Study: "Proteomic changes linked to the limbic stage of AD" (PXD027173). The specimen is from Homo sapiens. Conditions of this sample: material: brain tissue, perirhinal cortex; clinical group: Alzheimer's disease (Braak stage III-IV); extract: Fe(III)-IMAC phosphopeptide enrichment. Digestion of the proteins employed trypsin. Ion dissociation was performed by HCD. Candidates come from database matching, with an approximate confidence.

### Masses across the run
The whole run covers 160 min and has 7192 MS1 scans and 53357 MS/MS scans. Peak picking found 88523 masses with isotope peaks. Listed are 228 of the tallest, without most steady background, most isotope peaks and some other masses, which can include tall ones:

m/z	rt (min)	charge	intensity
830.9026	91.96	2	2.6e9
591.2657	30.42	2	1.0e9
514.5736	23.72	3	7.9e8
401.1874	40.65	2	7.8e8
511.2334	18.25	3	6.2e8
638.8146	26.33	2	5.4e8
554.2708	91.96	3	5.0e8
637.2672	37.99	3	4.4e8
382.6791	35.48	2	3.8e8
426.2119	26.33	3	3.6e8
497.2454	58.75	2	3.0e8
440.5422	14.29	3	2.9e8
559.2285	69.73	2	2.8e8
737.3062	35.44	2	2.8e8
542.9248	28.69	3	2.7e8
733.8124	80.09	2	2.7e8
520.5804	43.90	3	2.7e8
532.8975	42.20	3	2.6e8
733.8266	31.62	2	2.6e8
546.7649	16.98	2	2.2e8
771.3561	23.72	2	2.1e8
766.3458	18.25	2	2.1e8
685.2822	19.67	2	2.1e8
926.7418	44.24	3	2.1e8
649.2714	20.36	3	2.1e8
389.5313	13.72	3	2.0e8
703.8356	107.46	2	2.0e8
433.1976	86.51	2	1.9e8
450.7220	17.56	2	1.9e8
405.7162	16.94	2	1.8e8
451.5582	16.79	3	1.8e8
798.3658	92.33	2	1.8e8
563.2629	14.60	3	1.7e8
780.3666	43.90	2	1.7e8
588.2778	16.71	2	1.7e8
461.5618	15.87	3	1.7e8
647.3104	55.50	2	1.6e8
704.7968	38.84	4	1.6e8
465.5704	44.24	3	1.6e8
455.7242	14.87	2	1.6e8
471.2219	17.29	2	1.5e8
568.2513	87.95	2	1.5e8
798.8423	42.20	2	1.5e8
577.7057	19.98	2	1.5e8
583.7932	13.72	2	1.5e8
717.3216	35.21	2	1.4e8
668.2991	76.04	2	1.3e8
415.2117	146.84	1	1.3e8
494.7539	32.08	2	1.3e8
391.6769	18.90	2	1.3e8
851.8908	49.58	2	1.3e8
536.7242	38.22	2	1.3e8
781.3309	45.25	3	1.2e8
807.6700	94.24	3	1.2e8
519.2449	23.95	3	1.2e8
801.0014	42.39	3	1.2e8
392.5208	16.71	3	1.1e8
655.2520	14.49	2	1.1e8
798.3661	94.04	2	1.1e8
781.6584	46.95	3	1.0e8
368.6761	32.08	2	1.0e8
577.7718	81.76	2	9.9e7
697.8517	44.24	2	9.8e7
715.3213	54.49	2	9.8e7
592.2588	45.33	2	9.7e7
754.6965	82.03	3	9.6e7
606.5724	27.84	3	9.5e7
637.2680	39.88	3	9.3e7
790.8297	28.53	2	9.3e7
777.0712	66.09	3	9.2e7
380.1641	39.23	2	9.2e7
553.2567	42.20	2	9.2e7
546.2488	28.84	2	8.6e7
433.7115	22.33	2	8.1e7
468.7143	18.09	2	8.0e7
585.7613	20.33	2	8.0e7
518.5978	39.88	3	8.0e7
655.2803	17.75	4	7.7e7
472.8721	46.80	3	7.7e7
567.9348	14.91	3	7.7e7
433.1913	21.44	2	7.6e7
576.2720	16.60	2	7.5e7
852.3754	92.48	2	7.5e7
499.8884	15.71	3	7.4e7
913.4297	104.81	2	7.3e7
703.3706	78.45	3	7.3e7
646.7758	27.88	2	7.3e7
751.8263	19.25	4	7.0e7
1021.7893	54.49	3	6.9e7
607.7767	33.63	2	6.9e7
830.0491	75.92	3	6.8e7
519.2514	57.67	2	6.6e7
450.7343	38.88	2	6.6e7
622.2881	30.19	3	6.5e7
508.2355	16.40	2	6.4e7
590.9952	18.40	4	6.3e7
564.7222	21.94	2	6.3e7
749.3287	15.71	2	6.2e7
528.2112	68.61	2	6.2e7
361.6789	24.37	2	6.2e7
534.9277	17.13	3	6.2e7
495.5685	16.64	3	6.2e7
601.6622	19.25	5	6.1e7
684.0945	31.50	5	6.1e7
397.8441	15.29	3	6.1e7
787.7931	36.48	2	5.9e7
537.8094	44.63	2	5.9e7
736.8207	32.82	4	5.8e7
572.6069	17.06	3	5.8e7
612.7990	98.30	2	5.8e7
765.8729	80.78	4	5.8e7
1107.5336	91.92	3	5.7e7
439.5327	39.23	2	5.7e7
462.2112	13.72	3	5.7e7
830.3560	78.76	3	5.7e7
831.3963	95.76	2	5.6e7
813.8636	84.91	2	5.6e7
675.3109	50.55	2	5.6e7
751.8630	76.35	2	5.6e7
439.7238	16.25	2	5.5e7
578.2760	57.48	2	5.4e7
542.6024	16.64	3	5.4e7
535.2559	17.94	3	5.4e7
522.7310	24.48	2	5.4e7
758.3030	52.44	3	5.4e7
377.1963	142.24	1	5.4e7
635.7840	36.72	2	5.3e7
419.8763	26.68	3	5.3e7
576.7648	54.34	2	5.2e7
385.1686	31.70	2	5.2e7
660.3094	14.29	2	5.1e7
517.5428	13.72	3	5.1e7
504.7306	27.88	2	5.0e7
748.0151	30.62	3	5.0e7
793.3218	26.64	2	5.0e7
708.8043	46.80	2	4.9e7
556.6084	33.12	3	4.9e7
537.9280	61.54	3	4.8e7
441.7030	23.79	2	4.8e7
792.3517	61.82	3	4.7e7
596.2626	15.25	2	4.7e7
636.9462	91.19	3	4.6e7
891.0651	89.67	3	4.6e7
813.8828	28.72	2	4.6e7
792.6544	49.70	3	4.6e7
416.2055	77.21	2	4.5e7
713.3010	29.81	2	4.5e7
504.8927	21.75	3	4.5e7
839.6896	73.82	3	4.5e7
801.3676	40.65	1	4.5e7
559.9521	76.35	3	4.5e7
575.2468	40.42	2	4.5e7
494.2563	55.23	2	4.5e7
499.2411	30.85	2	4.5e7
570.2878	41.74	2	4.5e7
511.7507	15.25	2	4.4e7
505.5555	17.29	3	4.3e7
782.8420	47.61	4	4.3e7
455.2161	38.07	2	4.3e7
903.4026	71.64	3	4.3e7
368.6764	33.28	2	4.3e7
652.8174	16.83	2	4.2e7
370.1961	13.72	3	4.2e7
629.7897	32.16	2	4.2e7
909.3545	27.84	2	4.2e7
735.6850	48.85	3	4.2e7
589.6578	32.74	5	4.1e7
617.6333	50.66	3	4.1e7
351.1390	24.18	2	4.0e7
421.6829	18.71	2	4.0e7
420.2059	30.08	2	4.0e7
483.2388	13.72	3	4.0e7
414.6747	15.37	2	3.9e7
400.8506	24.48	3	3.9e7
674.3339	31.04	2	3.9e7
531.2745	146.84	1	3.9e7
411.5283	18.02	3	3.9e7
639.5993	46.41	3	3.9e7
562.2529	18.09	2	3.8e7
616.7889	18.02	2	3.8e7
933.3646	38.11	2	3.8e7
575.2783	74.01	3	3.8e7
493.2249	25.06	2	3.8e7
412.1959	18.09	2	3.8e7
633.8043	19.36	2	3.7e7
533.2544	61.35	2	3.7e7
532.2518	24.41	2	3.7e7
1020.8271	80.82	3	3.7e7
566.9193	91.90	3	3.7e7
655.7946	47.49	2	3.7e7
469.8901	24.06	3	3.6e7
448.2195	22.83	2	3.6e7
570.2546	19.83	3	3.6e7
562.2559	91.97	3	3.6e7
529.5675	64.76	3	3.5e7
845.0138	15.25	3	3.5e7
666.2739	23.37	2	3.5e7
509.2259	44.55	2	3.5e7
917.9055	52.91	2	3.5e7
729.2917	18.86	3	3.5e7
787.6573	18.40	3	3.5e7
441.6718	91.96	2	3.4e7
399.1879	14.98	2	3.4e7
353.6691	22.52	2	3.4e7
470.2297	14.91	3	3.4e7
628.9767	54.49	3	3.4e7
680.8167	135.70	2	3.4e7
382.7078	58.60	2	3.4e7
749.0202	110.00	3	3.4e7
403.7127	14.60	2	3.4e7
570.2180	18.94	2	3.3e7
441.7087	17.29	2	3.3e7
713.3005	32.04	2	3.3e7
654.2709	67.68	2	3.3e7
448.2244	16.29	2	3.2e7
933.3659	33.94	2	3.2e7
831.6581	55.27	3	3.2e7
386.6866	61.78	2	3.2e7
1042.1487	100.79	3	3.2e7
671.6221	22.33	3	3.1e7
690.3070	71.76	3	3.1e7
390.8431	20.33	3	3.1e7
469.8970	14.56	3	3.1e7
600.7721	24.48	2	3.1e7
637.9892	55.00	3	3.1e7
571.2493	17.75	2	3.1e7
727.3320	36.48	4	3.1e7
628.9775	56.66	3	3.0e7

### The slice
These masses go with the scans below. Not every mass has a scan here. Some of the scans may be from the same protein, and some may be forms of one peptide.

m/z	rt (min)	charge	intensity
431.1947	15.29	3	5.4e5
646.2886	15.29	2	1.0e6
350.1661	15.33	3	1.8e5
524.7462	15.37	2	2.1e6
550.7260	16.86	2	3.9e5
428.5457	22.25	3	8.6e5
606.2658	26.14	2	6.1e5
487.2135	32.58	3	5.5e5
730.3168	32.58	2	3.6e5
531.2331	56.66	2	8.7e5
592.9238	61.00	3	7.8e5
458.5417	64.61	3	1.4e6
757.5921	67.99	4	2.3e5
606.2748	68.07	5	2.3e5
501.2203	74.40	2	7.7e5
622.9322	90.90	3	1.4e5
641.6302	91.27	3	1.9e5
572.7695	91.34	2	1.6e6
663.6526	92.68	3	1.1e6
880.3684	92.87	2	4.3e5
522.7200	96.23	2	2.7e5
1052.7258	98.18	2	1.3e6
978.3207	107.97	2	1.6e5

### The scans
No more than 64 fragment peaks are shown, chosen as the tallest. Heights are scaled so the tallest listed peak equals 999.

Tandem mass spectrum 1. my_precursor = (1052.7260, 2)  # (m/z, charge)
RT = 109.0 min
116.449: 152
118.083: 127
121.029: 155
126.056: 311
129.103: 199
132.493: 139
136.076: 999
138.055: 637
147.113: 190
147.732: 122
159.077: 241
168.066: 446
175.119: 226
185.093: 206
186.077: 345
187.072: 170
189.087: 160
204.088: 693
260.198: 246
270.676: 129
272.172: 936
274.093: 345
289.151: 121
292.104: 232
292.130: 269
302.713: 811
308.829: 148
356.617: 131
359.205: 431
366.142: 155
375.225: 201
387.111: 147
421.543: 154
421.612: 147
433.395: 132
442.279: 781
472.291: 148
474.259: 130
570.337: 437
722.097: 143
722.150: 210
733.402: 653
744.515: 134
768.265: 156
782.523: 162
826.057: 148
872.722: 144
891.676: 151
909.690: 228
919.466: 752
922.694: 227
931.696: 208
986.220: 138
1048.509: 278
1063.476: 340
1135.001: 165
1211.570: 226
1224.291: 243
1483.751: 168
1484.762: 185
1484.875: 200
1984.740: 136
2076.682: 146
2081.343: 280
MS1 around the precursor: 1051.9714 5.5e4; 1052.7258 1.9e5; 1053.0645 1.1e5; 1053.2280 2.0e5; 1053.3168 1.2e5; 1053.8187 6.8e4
Labelled peaks: no ion series assigned
Peptide candidates: no peptide assigned

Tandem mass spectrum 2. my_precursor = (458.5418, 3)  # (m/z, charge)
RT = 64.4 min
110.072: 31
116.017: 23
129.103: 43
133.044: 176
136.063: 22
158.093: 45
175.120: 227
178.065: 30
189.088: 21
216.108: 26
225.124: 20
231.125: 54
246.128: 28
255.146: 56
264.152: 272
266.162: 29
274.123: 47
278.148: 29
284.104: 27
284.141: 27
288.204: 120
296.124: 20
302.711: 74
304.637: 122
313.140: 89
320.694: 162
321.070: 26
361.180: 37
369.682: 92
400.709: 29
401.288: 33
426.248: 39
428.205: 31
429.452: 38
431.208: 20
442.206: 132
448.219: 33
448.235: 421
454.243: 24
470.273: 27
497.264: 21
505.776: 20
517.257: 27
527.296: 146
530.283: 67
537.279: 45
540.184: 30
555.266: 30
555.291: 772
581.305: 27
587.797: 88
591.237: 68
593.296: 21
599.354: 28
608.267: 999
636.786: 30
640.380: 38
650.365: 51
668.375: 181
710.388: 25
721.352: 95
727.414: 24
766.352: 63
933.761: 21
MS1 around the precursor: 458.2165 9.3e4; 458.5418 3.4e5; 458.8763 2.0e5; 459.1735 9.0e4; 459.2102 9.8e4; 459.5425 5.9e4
Labelled peaks:
- 175.120: y1
- 288.204: y2
- 448.235: y3
- 608.267: y4
- 304.637: y4(2+)
- 721.352: y5
- 361.180: y5(2+)
- 636.786: y9(2+)
- 540.184: b4
- 766.352: b6
- 158.093: y1-NH3
- 431.208: y3-NH3
- 216.108: y3-NH3(2+)
- 591.237: y4-NH3
- 296.124: y4-NH3(2+)
- 530.283: y8-H3PO4(2+)
- 587.797: y9-H3PO4(2+)
- 442.206: b4-H3PO4
- 555.291: b5-H3PO4
- 278.148: b5-H3PO4(2+)
- 668.375: b6-H3PO4
- 189.088: a2
- 246.128: internal-LC(+57.02)-CO
- 274.123: internal-LC(+57.02)
- 321.070: internal-C(+57.02)C(+57.02)
- 133.044: C(cam) immonium
Peptide candidates:
  TDRS(+79.97)ILC(+57.02)C(+57.02)LR [almost certain]
Source protein: Prostaglandin E synthase 3 (PTGES3, Q15185)

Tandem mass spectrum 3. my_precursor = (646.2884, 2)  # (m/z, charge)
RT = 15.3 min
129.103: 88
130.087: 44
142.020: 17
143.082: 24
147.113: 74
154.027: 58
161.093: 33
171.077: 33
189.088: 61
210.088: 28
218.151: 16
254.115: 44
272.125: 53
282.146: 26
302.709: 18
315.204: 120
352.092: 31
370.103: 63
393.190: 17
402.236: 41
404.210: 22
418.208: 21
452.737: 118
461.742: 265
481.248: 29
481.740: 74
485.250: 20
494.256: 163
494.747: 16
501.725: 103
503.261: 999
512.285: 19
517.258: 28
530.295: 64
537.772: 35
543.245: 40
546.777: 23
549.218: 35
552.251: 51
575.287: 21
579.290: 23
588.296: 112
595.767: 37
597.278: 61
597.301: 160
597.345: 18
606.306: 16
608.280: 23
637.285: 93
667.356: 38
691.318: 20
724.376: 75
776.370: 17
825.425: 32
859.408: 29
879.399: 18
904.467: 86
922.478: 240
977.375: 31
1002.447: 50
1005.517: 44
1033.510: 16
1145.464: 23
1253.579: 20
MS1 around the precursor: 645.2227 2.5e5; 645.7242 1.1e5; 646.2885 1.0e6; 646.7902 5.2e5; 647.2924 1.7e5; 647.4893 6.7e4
Labelled peaks:
- 147.113: y1
- 218.151: y2
- 315.204: y3
- 402.236: y4
- 530.295: y6
- 667.356: y7
- 724.376: y8
- 825.425: y9
- 922.478: y10
- 461.742: y10(2+)
- 552.251: y11(2+)
- 595.767: y12(2+)
- 189.088: b2
- 370.103: b3
- 977.375: b10
- 1145.464: b12
- 129.103: y1-H2O
- 130.087: y1-NH3
- 512.285: y6-H2O
- 404.210: y9-H2O(2+)
- 904.467: y10-H2O
- 452.737: y10-H2O(2+)
- 1005.517: y11-H3PO4
- 503.261: y11-H3PO4(2+)
- 543.245: y11-H2O(2+)
- 546.777: y12-H3PO4(2+)
- 171.077: b2-H2O
- 272.125: b3-H3PO4
- 352.092: b3-H2O
- 879.399: b10-H3PO4
- 161.093: a2
- 597.301: precursor-H3PO4(2+)
- 637.285: precursor-H2O(2+)
- 393.190: internal-PTGH
Peptide candidates:
  TST(+79.97)PTGHGASPAK [almost certain]
Source protein: Diacylglycerol lipase-alpha (DAGLA, Q9Y4D2)

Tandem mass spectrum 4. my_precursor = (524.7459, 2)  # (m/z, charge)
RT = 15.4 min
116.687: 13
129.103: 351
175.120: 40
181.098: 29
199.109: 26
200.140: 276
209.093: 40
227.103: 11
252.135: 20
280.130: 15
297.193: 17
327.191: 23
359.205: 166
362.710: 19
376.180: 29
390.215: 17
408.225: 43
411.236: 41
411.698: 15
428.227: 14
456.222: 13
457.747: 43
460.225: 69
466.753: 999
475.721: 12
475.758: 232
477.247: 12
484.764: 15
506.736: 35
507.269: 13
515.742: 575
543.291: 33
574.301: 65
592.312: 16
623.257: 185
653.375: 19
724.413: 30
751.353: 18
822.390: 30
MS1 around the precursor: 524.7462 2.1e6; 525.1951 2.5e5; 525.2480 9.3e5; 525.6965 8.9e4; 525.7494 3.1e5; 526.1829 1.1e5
Labelled peaks:
- 175.120: y1
- 359.205: y3
- 623.257: y5
- 751.353: y6
- 376.180: y6(2+)
- 822.390: y7
- 411.698: y7(2+)
- 460.225: y8(2+)
- 227.103: b2
- 428.227: y4-H3PO4
- 653.375: y6-H3PO4
- 327.191: y6-H3PO4(2+)
- 724.413: y7-H3PO4
- 362.710: y7-H3PO4(2+)
- 411.236: y8-H3PO4(2+)
- 209.093: b2-H2O
- 280.130: b3-H2O
- 408.225: b4-H2O
- 592.312: b6-H3PO4
- 199.109: a2
- 475.758: precursor-H3PO4(2+)
- 515.742: precursor-H2O(2+)
- 200.140: internal-AK
- 297.193: internal-PAK
Peptide candidates:
  EPAKPS(+79.97)PSR [almost certain]
Source protein: RalA-binding protein 1 (RALBP1, Q15311)

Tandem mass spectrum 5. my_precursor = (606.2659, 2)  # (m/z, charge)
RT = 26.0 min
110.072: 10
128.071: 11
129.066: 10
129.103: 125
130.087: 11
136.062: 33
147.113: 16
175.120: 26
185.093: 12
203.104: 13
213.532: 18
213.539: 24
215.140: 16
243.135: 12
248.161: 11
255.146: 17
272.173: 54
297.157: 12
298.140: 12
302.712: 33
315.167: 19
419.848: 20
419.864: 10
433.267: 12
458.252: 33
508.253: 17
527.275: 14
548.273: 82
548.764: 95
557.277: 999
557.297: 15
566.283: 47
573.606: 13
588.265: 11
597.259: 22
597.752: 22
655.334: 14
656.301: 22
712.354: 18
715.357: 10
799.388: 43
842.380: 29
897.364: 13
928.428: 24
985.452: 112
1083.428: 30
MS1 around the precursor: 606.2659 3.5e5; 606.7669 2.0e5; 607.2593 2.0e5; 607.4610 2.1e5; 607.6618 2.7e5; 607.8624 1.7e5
Labelled peaks:
- 175.120: y1
- 272.173: y2
- 458.252: y3
- 897.364: y7
- 1083.428: y9
- 315.167: b3
- 255.146: y2-NH3
- 527.275: y4-H3PO4
- 655.334: y5-H3PO4
- 712.354: y6-H3PO4
- 799.388: y7-H3PO4
- 928.428: y8-H3PO4
- 985.452: y9-H3PO4
- 297.157: b3-H2O
- 298.140: b3-NH3
- 656.301: b7-H3PO4
- 842.380: b8-H3PO4
- 557.277: precursor-H3PO4(2+)
- 597.259: precursor-H2O(2+)
- 597.752: precursor-NH3(2+)
Peptide candidates:
  KGESGQS(+79.97)WPR [almost certain]
Source protein: Prostaglandin E synthase 3 (PTGES3, Q15185)

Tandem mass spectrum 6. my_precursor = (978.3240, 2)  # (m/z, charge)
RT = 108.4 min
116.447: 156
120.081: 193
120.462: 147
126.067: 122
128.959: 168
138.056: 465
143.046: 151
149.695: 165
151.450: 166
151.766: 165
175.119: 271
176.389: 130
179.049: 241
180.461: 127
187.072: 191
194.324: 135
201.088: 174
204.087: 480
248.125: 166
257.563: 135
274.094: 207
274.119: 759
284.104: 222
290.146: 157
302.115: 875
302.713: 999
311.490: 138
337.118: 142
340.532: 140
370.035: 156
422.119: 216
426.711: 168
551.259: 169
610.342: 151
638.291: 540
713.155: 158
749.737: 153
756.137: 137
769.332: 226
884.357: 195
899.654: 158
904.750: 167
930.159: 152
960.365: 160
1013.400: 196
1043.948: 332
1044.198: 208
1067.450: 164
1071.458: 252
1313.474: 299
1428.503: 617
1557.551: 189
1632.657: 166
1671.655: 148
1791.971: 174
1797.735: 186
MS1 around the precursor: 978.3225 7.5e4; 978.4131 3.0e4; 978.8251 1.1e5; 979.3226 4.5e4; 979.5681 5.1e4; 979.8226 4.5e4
Labelled peaks:
- 175.119: y1
- 290.146: y2
- 551.259: y4
- 638.291: y5
- 769.332: y6
- 884.357: y7
- 1013.400: y8
- 302.115: b2
- 284.104: b2-H2O
- 274.119: a2
- 120.081: F immonium
Peptide candidates:
  DWEDDS(+79.97)DEDMSNFDR [almost certain]
Source protein: Prostaglandin E synthase 3 (PTGES3, Q15185)

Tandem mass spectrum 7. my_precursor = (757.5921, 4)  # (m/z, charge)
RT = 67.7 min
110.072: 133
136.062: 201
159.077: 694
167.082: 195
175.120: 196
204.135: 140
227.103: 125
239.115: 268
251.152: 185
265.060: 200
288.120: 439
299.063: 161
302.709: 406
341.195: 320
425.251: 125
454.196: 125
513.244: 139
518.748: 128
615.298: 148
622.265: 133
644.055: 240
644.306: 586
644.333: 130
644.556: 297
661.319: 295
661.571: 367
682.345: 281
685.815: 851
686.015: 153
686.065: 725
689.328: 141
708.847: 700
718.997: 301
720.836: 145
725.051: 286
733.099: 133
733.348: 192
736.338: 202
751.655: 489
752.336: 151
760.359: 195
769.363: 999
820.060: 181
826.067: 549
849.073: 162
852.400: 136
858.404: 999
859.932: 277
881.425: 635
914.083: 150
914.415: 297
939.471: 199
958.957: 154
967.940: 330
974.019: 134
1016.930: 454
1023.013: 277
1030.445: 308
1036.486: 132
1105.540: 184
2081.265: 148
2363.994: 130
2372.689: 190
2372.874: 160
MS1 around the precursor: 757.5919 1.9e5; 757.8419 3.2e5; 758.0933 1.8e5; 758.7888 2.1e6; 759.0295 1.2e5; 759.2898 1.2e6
Labelled peaks:
- 204.135: y2
- 341.195: y3
- 1030.445: y9
- 720.836: y13(2+)
- 769.363: y14(2+)
- 513.244: y14(3+)
- 958.957: y17(2+)
- 826.067: y22(3+)
- 914.083: y24(3+)
- 685.815: y24(4+)
- 159.077: b2
- 288.120: b3
- 760.359: y14-H2O(2+)
- 454.196: b5-H3PO4
- 733.099: precursor-H3PO4(4+)
- 110.072: H immonium
- 686.065: y24(4+)+i
- 733.348: precursor-H3PO4(4+)+i
- 914.415: y24(3+)+i
Peptide candidates:
  TGEPS(+79.97)PPHDILHEPPDVVSDDEKDHGK [highly likely]
Source protein: RalA-binding protein 1 (RALBP1, Q15311)

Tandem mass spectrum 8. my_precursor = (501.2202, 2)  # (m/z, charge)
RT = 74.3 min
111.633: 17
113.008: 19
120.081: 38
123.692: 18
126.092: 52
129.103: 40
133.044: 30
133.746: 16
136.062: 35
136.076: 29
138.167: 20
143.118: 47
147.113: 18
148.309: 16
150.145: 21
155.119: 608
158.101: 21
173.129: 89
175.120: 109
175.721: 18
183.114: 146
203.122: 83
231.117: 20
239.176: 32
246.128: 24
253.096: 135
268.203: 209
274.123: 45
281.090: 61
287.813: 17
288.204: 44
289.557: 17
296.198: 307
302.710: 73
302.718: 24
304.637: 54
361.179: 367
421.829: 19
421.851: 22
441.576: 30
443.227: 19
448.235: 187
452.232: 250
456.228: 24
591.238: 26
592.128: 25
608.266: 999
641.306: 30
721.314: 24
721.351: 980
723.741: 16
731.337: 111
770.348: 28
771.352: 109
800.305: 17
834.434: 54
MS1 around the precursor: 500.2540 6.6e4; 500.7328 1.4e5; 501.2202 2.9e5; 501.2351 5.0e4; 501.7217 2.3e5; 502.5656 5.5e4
Against scan 2, this peptide measures about 372.18 Da lighter. Shared peaks include scan 2's y1, y2, y3, y4, y4(2+), y5 and y5(2+).
Labelled peaks:
- 175.120: y1
- 288.204: y2
- 448.235: y3
- 608.266: y4
- 304.637: y4(2+)
- 721.351: y5
- 361.179: y5(2+)
- 834.434: y6
- 281.090: b2
- 591.238: y4-NH3
- 183.114: b2-H3PO4
- 296.198: b3-H3PO4
- 456.228: b4-H3PO4
- 253.096: a2
- 452.232: precursor-H3PO4(2+)
- 246.128: internal-LC(+57.02)-CO
- 274.123: internal-LC(+57.02)
- 133.044: C(cam) immonium
Peptide candidates:
  S(+79.97)ILC(+57.02)C(+57.02)LR [almost certain]
Source protein: Prostaglandin E synthase 3 (PTGES3, Q15185)

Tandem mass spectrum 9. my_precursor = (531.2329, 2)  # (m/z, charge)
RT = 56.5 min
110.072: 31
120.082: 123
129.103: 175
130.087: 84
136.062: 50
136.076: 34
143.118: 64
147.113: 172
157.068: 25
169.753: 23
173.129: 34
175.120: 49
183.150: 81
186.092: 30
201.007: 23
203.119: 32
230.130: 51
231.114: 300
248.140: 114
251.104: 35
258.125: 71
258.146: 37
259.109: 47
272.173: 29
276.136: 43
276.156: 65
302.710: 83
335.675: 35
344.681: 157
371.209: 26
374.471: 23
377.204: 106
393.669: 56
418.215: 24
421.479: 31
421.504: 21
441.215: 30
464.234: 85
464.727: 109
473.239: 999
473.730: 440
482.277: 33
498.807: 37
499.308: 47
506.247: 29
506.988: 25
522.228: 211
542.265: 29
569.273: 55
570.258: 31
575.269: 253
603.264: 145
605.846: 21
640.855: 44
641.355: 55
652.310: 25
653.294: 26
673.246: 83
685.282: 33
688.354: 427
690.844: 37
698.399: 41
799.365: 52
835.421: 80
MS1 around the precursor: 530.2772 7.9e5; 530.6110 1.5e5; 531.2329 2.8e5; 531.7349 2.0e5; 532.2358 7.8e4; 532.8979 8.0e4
Labelled peaks:
- 147.113: y1
- 276.156: y2
- 377.204: y3
- 506.247: y4
- 673.246: y5
- 393.669: y6(2+)
- 276.136: b2
- 129.103: y1-H2O
- 130.087: y1-NH3
- 258.146: y2-H2O
- 575.269: y5-H3PO4
- 688.354: y6-H3PO4
- 344.681: y6-H3PO4(2+)
- 835.421: y7-H3PO4
- 418.215: y7-H3PO4(2+)
- 258.125: b2-H2O
- 259.109: b2-NH3
- 371.209: b3-H2O
- 248.140: a2
- 522.228: precursor-H2O(2+)
- 120.082: F immonium
Peptide candidates:
  QFLS(+79.97)ETEK [almost certain]
Source protein: Ubiquitin carboxyl-terminal hydrolase isozyme L1 (UCHL1, P09936)

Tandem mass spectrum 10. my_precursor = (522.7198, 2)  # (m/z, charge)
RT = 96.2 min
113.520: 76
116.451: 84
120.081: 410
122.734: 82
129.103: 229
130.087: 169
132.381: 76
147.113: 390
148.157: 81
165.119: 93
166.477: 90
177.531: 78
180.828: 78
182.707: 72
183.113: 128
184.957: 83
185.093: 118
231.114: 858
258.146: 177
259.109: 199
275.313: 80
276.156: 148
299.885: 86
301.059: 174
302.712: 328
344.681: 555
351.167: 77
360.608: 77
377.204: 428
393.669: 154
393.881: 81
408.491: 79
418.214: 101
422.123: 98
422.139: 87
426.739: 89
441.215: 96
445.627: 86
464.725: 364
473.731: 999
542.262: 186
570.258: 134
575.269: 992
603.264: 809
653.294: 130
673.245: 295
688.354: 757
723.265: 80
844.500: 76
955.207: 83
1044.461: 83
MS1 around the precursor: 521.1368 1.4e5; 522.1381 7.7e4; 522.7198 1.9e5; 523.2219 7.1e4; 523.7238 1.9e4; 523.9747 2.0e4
Against scan 9, this peptide measures about 17.03 Da lighter. The peaks in common include that scan's y1, y2, y3, y5 and y6(2+). Moved by the same mass: that scan's b2 to 259.109.
Labelled peaks:
- 147.113: y1
- 276.156: y2
- 377.204: y3
- 673.245: y5
- 393.669: y6(2+)
- 259.109: b2
- 129.103: y1-H2O
- 130.087: y1-NH3
- 258.146: y2-H2O
- 575.269: y5-H3PO4
- 688.354: y6-H3PO4
- 344.681: y6-H3PO4(2+)
- 418.214: y7-H3PO4(2+)
- 441.215: b4-H3PO4
- 570.258: b5-H3PO4
- 231.114: a2
- 473.731: precursor-H3PO4(2+)
- 120.081: F immonium
Peptide candidates:
  (-17.03)-QFLS(+79.97)ETEK [almost certain]
Source protein: Ubiquitin carboxyl-terminal hydrolase isozyme L1 (UCHL1, P09936)

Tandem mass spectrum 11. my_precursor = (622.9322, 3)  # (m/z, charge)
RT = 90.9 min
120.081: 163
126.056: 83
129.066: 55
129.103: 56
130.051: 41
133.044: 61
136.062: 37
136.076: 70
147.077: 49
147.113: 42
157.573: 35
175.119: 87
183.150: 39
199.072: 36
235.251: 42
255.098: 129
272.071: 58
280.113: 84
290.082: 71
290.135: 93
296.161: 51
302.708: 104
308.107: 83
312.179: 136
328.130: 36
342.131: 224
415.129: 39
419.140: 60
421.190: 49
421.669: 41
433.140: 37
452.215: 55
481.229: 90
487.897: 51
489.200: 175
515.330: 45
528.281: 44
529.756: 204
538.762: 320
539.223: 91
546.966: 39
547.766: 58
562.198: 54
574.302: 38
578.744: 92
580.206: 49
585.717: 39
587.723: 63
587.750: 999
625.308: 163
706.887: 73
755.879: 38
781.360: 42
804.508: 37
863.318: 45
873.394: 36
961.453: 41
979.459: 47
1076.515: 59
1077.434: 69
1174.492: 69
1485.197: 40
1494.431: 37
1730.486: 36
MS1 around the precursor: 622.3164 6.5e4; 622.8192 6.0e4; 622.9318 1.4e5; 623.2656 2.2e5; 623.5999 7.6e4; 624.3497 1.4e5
Labelled peaks:
- 175.119: y1
- 312.179: y2
- 625.308: y5
- 1077.434: y9
- 539.223: y9(2+)
- 1174.492: y10
- 587.750: y10(2+)
- 433.140: b3
- 580.206: b4
- 781.360: y7-H3PO4
- 979.459: y9-H3PO4
- 1076.515: y10-H3PO4
- 538.762: y10-H3PO4(2+)
- 578.744: y10-H2O(2+)
- 255.098: b2-H2O
- 415.129: b3-H2O
- 562.198: b4-H2O
- 272.071: internal-EC(+57.02)-H2O
- 280.113: internal-C(+57.02)F-CO
- 290.082: internal-EC(+57.02)
- 296.161: internal-PPT
- 308.107: internal-C(+57.02)F
- 421.190: internal-C(+57.02)FL
- 120.081: F immonium
- 133.044: C(cam) immonium
Peptide candidates:
  (+42.01)-TEC(+57.02)FLPPTSS(+79.97)PSEHR [highly likely]
  (+42.01)-TEC(+57.02)FLPPTS(+79.97)SPSEHR [less likely]
Source protein: RalA-binding protein 1 (RALBP1, Q15311)

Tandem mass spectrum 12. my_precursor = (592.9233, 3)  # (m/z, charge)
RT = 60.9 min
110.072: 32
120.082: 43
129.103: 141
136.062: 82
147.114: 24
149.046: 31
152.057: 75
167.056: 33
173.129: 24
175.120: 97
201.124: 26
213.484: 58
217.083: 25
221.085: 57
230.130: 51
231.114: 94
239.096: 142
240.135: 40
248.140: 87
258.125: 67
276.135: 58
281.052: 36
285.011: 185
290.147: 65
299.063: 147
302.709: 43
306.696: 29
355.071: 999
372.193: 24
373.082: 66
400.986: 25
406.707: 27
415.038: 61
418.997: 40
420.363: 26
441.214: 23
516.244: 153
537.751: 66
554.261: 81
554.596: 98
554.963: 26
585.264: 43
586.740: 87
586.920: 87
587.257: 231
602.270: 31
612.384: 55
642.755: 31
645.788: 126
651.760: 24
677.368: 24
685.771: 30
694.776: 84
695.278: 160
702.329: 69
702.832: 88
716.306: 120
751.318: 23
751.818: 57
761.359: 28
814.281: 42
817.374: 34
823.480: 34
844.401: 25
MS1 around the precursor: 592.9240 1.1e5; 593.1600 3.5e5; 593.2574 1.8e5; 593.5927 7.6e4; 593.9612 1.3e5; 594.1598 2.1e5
Labelled peaks:
- 175.120: y1
- 290.147: y2
- 516.244: y4
- 814.281: y6
- 586.740: y9(2+)
- 694.776: y11(2+)
- 751.318: y12(2+)
- 276.135: b2
- 585.264: y5-H3PO4
- 716.306: y6-H3PO4
- 844.401: y7-H3PO4
- 537.751: y9-H3PO4(2+)
- 602.270: y10-H3PO4(2+)
- 645.788: y11-H3PO4(2+)
- 685.771: y11-H2O(2+)
- 702.329: y12-H3PO4(2+)
- 258.125: b2-H2O
- 372.193: b3-NH3
- 817.374: b7-H2O
- 248.140: a2
- 586.920: precursor-H2O(3+)
- 120.082: F immonium
- 702.832: y12-H3PO4(2+)+i
Peptide candidates:
  QFLSETEKMS(+79.97)PEDR [almost certain]
Source protein: Ubiquitin carboxyl-terminal hydrolase isozyme L1 (UCHL1, P09936)

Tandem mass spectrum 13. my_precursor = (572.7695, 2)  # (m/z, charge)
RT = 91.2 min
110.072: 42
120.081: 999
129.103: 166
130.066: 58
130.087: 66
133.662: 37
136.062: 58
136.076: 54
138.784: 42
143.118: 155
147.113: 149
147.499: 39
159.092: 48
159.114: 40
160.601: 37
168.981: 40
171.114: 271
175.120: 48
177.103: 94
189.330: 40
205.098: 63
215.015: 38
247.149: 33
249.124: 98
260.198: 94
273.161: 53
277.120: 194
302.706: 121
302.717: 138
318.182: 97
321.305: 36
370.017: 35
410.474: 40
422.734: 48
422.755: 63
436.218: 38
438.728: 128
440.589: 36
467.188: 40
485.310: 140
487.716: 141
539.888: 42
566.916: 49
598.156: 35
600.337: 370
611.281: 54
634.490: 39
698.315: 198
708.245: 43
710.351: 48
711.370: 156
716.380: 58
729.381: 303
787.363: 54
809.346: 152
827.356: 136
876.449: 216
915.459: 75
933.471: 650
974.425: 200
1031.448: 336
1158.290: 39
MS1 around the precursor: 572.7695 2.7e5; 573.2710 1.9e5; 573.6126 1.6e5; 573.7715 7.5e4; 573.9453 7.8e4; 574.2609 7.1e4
Labelled peaks:
- 147.113: y1
- 260.198: y2
- 698.315: y6
- 827.356: y7
- 974.425: y8
- 487.716: y8(2+)
- 1031.448: y9
- 171.114: b2
- 318.182: b3
- 129.103: y1-H2O
- 130.087: y1-NH3
- 485.310: y5-H3PO4
- 600.337: y6-H3PO4
- 729.381: y7-H3PO4
- 809.346: y7-H2O
- 876.449: y8-H3PO4
- 438.728: y8-H3PO4(2+)
- 933.471: y9-H3PO4
- 787.363: b8-H3PO4
- 143.118: a2
- 177.103: internal-GF-CO
- 205.098: internal-GF
- 249.124: internal-FE-CO
- 277.120: internal-FE
- 120.081: F immonium
Peptide candidates:
  LGFEDGS(+79.97)VLK [almost certain]
Source protein: Ubiquitin carboxyl-terminal hydrolase isozyme L1 (UCHL1, P09936)

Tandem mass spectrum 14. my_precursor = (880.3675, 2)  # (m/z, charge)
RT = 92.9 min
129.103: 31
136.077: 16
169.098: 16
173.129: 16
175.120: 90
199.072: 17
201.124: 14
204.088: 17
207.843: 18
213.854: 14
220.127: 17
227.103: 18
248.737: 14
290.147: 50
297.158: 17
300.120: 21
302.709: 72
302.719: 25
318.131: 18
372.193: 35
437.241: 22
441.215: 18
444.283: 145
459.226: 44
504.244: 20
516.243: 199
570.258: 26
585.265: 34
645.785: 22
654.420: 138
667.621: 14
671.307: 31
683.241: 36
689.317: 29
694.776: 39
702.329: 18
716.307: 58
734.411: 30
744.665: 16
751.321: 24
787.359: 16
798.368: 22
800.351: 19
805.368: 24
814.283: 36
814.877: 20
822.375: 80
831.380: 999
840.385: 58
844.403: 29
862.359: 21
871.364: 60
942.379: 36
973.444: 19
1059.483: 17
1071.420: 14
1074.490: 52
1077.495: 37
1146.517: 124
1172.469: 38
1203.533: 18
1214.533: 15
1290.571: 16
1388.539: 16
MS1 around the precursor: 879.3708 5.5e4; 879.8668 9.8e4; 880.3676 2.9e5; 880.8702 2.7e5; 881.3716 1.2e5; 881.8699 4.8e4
Against scan 12, the neutral mass is about 17.03 Da lighter. Shared peaks include scan 12's y1, y2, y4, y6, y11(2+) and y12(2+).
Labelled peaks:
- 175.120: y1
- 290.147: y2
- 516.243: y4
- 683.241: y5
- 814.283: y6
- 942.379: y7
- 1071.420: y8
- 1172.469: y9
- 1388.539: y11
- 694.776: y11(2+)
- 751.321: y12(2+)
- 372.193: b3
- 459.226: b4
- 689.317: b6
- 1077.495: b9
- 585.265: y5-H3PO4
- 716.307: y6-H3PO4
- 844.403: y7-H3PO4
- 973.444: y8-H3PO4
- 1074.490: y9-H3PO4
- 1203.533: y10-H3PO4
- 1290.571: y11-H3PO4
- 645.785: y11-H3PO4(2+)
- 702.329: y12-H3PO4(2+)
- 441.215: b4-H2O
- 570.258: b5-H2O
- 671.307: b6-H2O
- 800.351: b7-H2O
- 1059.483: b9-H2O
- 1146.517: b10-H3PO4
- 831.380: precursor-H3PO4(2+)
- 871.364: precursor-H2O(2+)
- 173.129: internal-LS-CO
- 201.124: internal-LS
- 227.103: internal-PE
- 300.120: internal-SET-H2O
- 318.131: internal-SET
Peptide candidates:
  (-17.03)-QFLSETEKMS(+79.97)PEDR [almost certain]
Source protein: Ubiquitin carboxyl-terminal hydrolase isozyme L1 (UCHL1, P09936)

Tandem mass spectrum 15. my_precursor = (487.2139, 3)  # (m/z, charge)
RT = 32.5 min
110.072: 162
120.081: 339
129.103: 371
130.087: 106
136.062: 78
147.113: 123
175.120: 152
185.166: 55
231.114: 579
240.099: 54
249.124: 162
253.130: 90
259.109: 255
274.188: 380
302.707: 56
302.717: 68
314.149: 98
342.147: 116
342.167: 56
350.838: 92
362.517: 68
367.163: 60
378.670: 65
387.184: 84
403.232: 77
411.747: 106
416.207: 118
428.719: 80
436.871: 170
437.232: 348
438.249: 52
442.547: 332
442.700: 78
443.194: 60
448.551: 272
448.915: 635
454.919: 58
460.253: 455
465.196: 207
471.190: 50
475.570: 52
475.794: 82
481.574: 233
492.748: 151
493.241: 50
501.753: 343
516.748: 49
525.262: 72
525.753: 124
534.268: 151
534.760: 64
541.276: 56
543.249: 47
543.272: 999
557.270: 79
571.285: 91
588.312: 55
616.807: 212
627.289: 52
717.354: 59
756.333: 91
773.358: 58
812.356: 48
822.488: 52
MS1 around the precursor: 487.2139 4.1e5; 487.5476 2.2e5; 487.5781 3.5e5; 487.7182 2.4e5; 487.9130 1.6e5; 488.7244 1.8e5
Labelled peaks:
- 175.120: y1
- 274.188: y2
- 403.232: y3
- 460.253: y4
- 588.312: y5
- 717.354: y6
- 437.232: y7(2+)
- 501.753: y8(2+)
- 571.285: y5-NH3
- 428.719: y7-NH3(2+)
- 492.748: y8-H2O(2+)
- 493.241: y8-NH3(2+)
- 543.272: y9-H3PO4(2+)
- 616.807: y10-H3PO4(2+)
- 259.109: b2-H2O
- 249.124: a2
- 120.081: F immonium
Peptide candidates:
  EFT(+79.97)EREQGEVR [almost certain]
Source protein: Ubiquitin carboxyl-terminal hydrolase isozyme L1 (UCHL1, P09936)

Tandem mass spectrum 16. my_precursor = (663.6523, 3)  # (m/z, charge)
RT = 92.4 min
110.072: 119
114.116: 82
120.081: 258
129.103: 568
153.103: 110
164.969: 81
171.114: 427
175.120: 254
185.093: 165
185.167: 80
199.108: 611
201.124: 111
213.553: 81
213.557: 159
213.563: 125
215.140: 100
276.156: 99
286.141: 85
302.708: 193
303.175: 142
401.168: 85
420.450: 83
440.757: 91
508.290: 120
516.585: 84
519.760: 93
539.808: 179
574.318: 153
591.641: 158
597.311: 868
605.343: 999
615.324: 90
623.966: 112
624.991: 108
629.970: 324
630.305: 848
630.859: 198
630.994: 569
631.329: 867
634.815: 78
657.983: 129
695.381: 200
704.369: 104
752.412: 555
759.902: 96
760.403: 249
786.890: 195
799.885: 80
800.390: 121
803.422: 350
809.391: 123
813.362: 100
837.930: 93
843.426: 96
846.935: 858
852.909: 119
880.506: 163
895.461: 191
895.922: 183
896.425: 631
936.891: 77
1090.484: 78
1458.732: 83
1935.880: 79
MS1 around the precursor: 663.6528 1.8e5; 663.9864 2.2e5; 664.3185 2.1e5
Labelled peaks:
- 175.120: y1
- 508.290: y4
- 605.343: y5
- 303.175: y5(2+)
- 752.412: y6
- 880.506: y7
- 440.757: y7(2+)
- 539.808: y9(2+)
- 895.922: y15(2+)
- 629.970: y16(3+)
- 199.108: b2
- 286.141: b3
- 574.318: y10-H3PO4(2+)
- 630.859: y11-H3PO4(2+)
- 695.381: y12-H3PO4(2+)
- 759.902: y13-H3PO4(2+)
- 799.885: y13-H2O(2+)
- 803.422: y14-H3PO4(2+)
- 846.935: y15-H3PO4(2+)
- 895.461: y16-H3PO4(2+)
- 813.362: b8-H3PO4
- 171.114: a2
- 630.994: precursor-H3PO4(3+)
- 657.983: precursor-NH3(3+)
- 185.093: internal-PS
- 401.168: internal-PSSE
- 120.081: F immonium
- 631.329: precursor-H3PO4(3+)+i
- 800.390: y13-H2O(2+)+i
Peptide candidates:
  TPSSEEIS(+79.97)PTKFPGLYR [almost certain]
Source protein: RalA-binding protein 1 (RALBP1, Q15311)

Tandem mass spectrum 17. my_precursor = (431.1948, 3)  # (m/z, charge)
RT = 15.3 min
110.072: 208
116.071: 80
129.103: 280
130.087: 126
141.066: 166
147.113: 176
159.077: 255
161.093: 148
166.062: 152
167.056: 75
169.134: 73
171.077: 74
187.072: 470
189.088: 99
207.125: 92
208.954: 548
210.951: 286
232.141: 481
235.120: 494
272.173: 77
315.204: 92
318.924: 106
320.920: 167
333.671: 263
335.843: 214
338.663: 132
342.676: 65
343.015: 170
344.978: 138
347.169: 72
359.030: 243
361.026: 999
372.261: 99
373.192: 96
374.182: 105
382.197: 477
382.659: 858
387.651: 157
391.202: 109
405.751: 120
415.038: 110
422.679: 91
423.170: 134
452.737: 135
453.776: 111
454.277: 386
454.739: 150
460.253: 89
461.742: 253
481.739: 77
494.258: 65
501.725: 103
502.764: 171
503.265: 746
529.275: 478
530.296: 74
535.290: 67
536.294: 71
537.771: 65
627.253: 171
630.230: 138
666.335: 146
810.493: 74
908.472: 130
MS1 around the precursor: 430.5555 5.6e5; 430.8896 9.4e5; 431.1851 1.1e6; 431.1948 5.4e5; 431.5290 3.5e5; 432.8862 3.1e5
The same neutral mass as scan 3, in a different charge state and at about the same time. A modification may sit on another residue here, which would move the fragments between the two sites. The peaks in common include scan 3's b2, y1, y3 and y6.
Labelled peaks:
- 147.113: y1
- 315.204: y3
- 530.296: y6
- 501.725: y10(2+)
- 189.088: b2
- 129.103: y1-H2O
- 130.087: y1-NH3
- 452.737: y10-H3PO4(2+)
- 503.265: y11-H3PO4(2+)
- 171.077: b2-H2O
- 161.093: a2
- 110.072: H immonium
Peptide candidates:
  TSTPT(+79.97)GHGASPAK [about even]
  TST(+79.97)PTGHGASPAK [less likely]
  TSTPTGHGAS(+79.97)PAK [less likely]
Source protein: Diacylglycerol lipase-alpha (DAGLA, Q9Y4D2)

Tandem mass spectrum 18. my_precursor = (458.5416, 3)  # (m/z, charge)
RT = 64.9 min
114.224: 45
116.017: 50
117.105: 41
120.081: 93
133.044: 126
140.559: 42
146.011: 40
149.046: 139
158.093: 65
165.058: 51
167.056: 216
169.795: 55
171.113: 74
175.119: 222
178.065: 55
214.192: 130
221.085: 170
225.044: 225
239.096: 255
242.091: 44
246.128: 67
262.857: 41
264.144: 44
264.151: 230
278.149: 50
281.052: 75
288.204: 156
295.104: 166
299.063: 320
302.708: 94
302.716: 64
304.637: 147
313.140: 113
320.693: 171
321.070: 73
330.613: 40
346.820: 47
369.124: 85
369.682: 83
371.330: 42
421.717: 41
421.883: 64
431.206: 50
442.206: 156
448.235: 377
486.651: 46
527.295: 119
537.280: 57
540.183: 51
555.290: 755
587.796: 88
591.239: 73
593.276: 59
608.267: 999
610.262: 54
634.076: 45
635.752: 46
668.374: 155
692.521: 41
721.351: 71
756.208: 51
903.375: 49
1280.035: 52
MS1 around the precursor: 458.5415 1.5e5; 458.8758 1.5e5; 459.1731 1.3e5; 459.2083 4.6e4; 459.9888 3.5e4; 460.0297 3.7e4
Same precursor as scan 2. Recurring here: that scan's b4, y1, y2, y3, y4, y4(2+) and y5.
Labelled peaks:
- 175.119: y1
- 288.204: y2
- 448.235: y3
- 608.267: y4
- 304.637: y4(2+)
- 721.351: y5
- 540.183: b4
- 158.093: y1-NH3
- 431.206: y3-NH3
- 591.239: y4-NH3
- 587.796: y9-H3PO4(2+)
- 442.206: b4-H3PO4
- 555.290: b5-H3PO4
- 278.149: b5-H3PO4(2+)
- 668.374: b6-H3PO4
- 321.070: internal-C(+57.02)C(+57.02)
- 133.044: C(cam) immonium
Peptide candidates:
  TDRS(+79.97)ILC(+57.02)C(+57.02)LR [highly likely]
  T(+79.97)DRSILC(+57.02)C(+57.02)LR [less likely]
Source protein: Prostaglandin E synthase 3 (PTGES3, Q15185)

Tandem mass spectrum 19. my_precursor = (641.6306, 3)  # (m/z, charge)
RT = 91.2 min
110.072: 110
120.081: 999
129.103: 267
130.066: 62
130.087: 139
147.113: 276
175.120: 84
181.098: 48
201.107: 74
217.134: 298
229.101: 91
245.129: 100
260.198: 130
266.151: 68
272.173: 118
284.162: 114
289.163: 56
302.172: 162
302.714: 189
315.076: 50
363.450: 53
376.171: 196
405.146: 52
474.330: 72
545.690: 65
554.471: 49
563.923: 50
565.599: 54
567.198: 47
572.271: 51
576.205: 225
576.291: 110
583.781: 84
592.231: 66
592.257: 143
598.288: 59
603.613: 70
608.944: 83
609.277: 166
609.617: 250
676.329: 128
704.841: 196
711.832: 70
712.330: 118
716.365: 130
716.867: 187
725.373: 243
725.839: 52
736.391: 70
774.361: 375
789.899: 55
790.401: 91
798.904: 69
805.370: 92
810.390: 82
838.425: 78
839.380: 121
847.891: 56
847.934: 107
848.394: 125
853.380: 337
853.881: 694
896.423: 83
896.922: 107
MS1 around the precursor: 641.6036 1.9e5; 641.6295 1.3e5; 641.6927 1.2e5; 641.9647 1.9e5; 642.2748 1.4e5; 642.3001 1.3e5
Labelled peaks:
- 147.113: y1
- 260.198: y2
- 474.330: y4
- 725.839: y13(2+)
- 774.361: y14(2+)
- 847.891: y15(2+)
- 565.599: y15(3+)
- 896.423: y16(2+)
- 229.101: b2
- 376.171: b3
- 129.103: y1-H2O
- 130.087: y1-NH3
- 725.373: y14-H3PO4(2+)
- 798.904: y15-H3PO4(2+)
- 839.380: y15-NH3(2+)
- 201.107: a2
- 576.291: internal-PVNHGA
- 110.072: H immonium
- 120.081: F immonium
- 896.922: y16(2+)+i
Peptide candidates:
  MPFPVNHGAS(+79.97)SEDTLLK [about even]
  MPFPVNHGASS(+79.97)EDTLLK [less likely]
Source protein: Ubiquitin carboxyl-terminal hydrolase isozyme L1 (UCHL1, P09936)

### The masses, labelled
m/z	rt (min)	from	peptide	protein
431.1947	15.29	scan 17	TSTPT(+79.97)GHGASPAK (site uncertain)	DAGLA
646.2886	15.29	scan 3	TST(+79.97)PTGHGASPAK	DAGLA
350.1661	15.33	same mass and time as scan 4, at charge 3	EPAKPS(+79.97)PSR	RALBP1
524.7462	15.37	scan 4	EPAKPS(+79.97)PSR	RALBP1
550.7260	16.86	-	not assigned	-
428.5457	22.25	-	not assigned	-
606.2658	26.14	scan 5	KGESGQS(+79.97)WPR	PTGES3
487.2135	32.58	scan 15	EFT(+79.97)EREQGEVR	UCHL1
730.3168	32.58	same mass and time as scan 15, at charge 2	EFT(+79.97)EREQGEVR	UCHL1
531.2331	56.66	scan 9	QFLS(+79.97)ETEK	UCHL1
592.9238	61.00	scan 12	QFLSETEKMS(+79.97)PEDR	UCHL1
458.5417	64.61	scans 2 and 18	TDRS(+79.97)ILC(+57.02)C(+57.02)LR	PTGES3
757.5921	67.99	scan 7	TGEPS(+79.97)PPHDILHEPPDVVSDDEKDHGK	RALBP1
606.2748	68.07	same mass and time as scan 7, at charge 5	TGEPS(+79.97)PPHDILHEPPDVVSDDEKDHGK	RALBP1
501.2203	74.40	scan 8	S(+79.97)ILC(+57.02)C(+57.02)LR	PTGES3
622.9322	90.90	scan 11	(+42.01)-TEC(+57.02)FLPPTSS(+79.97)PSEHR (site uncertain)	RALBP1
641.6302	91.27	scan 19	MPFPVNHGAS(+79.97)SEDTLLK (site uncertain)	UCHL1
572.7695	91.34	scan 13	LGFEDGS(+79.97)VLK	UCHL1
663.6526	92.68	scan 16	TPSSEEIS(+79.97)PTKFPGLYR	RALBP1
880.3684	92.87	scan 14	(-17.03)-QFLSETEKMS(+79.97)PEDR	UCHL1
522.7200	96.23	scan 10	(-17.03)-QFLS(+79.97)ETEK	UCHL1
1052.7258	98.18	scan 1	not assigned	-
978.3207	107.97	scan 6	DWEDDS(+79.97)DEDMSNFDR	PTGES3

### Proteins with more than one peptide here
- Scans 2, 5, 6, 8 and 18: 4 peptides of Prostaglandin E synthase 3 (PTGES3, Q15185). These scans cover residues 69-88 and 108-122 of its 160 residues.
- Scans 4, 7, 11 and 16: 4 peptides of RalA-binding protein 1 (RALBP1, Q15311). These scans cover residues 2-16, 27-70 and 640-648 of its 655 residues.
- Scans 9, 10, 12, 13, 14, 15 and 19: 5 peptides of Ubiquitin carboxyl-terminal hydrolase isozyme L1 (UCHL1, P09936). These scans cover residues 106-129, 179-195 and 203-213 of its 223 residues.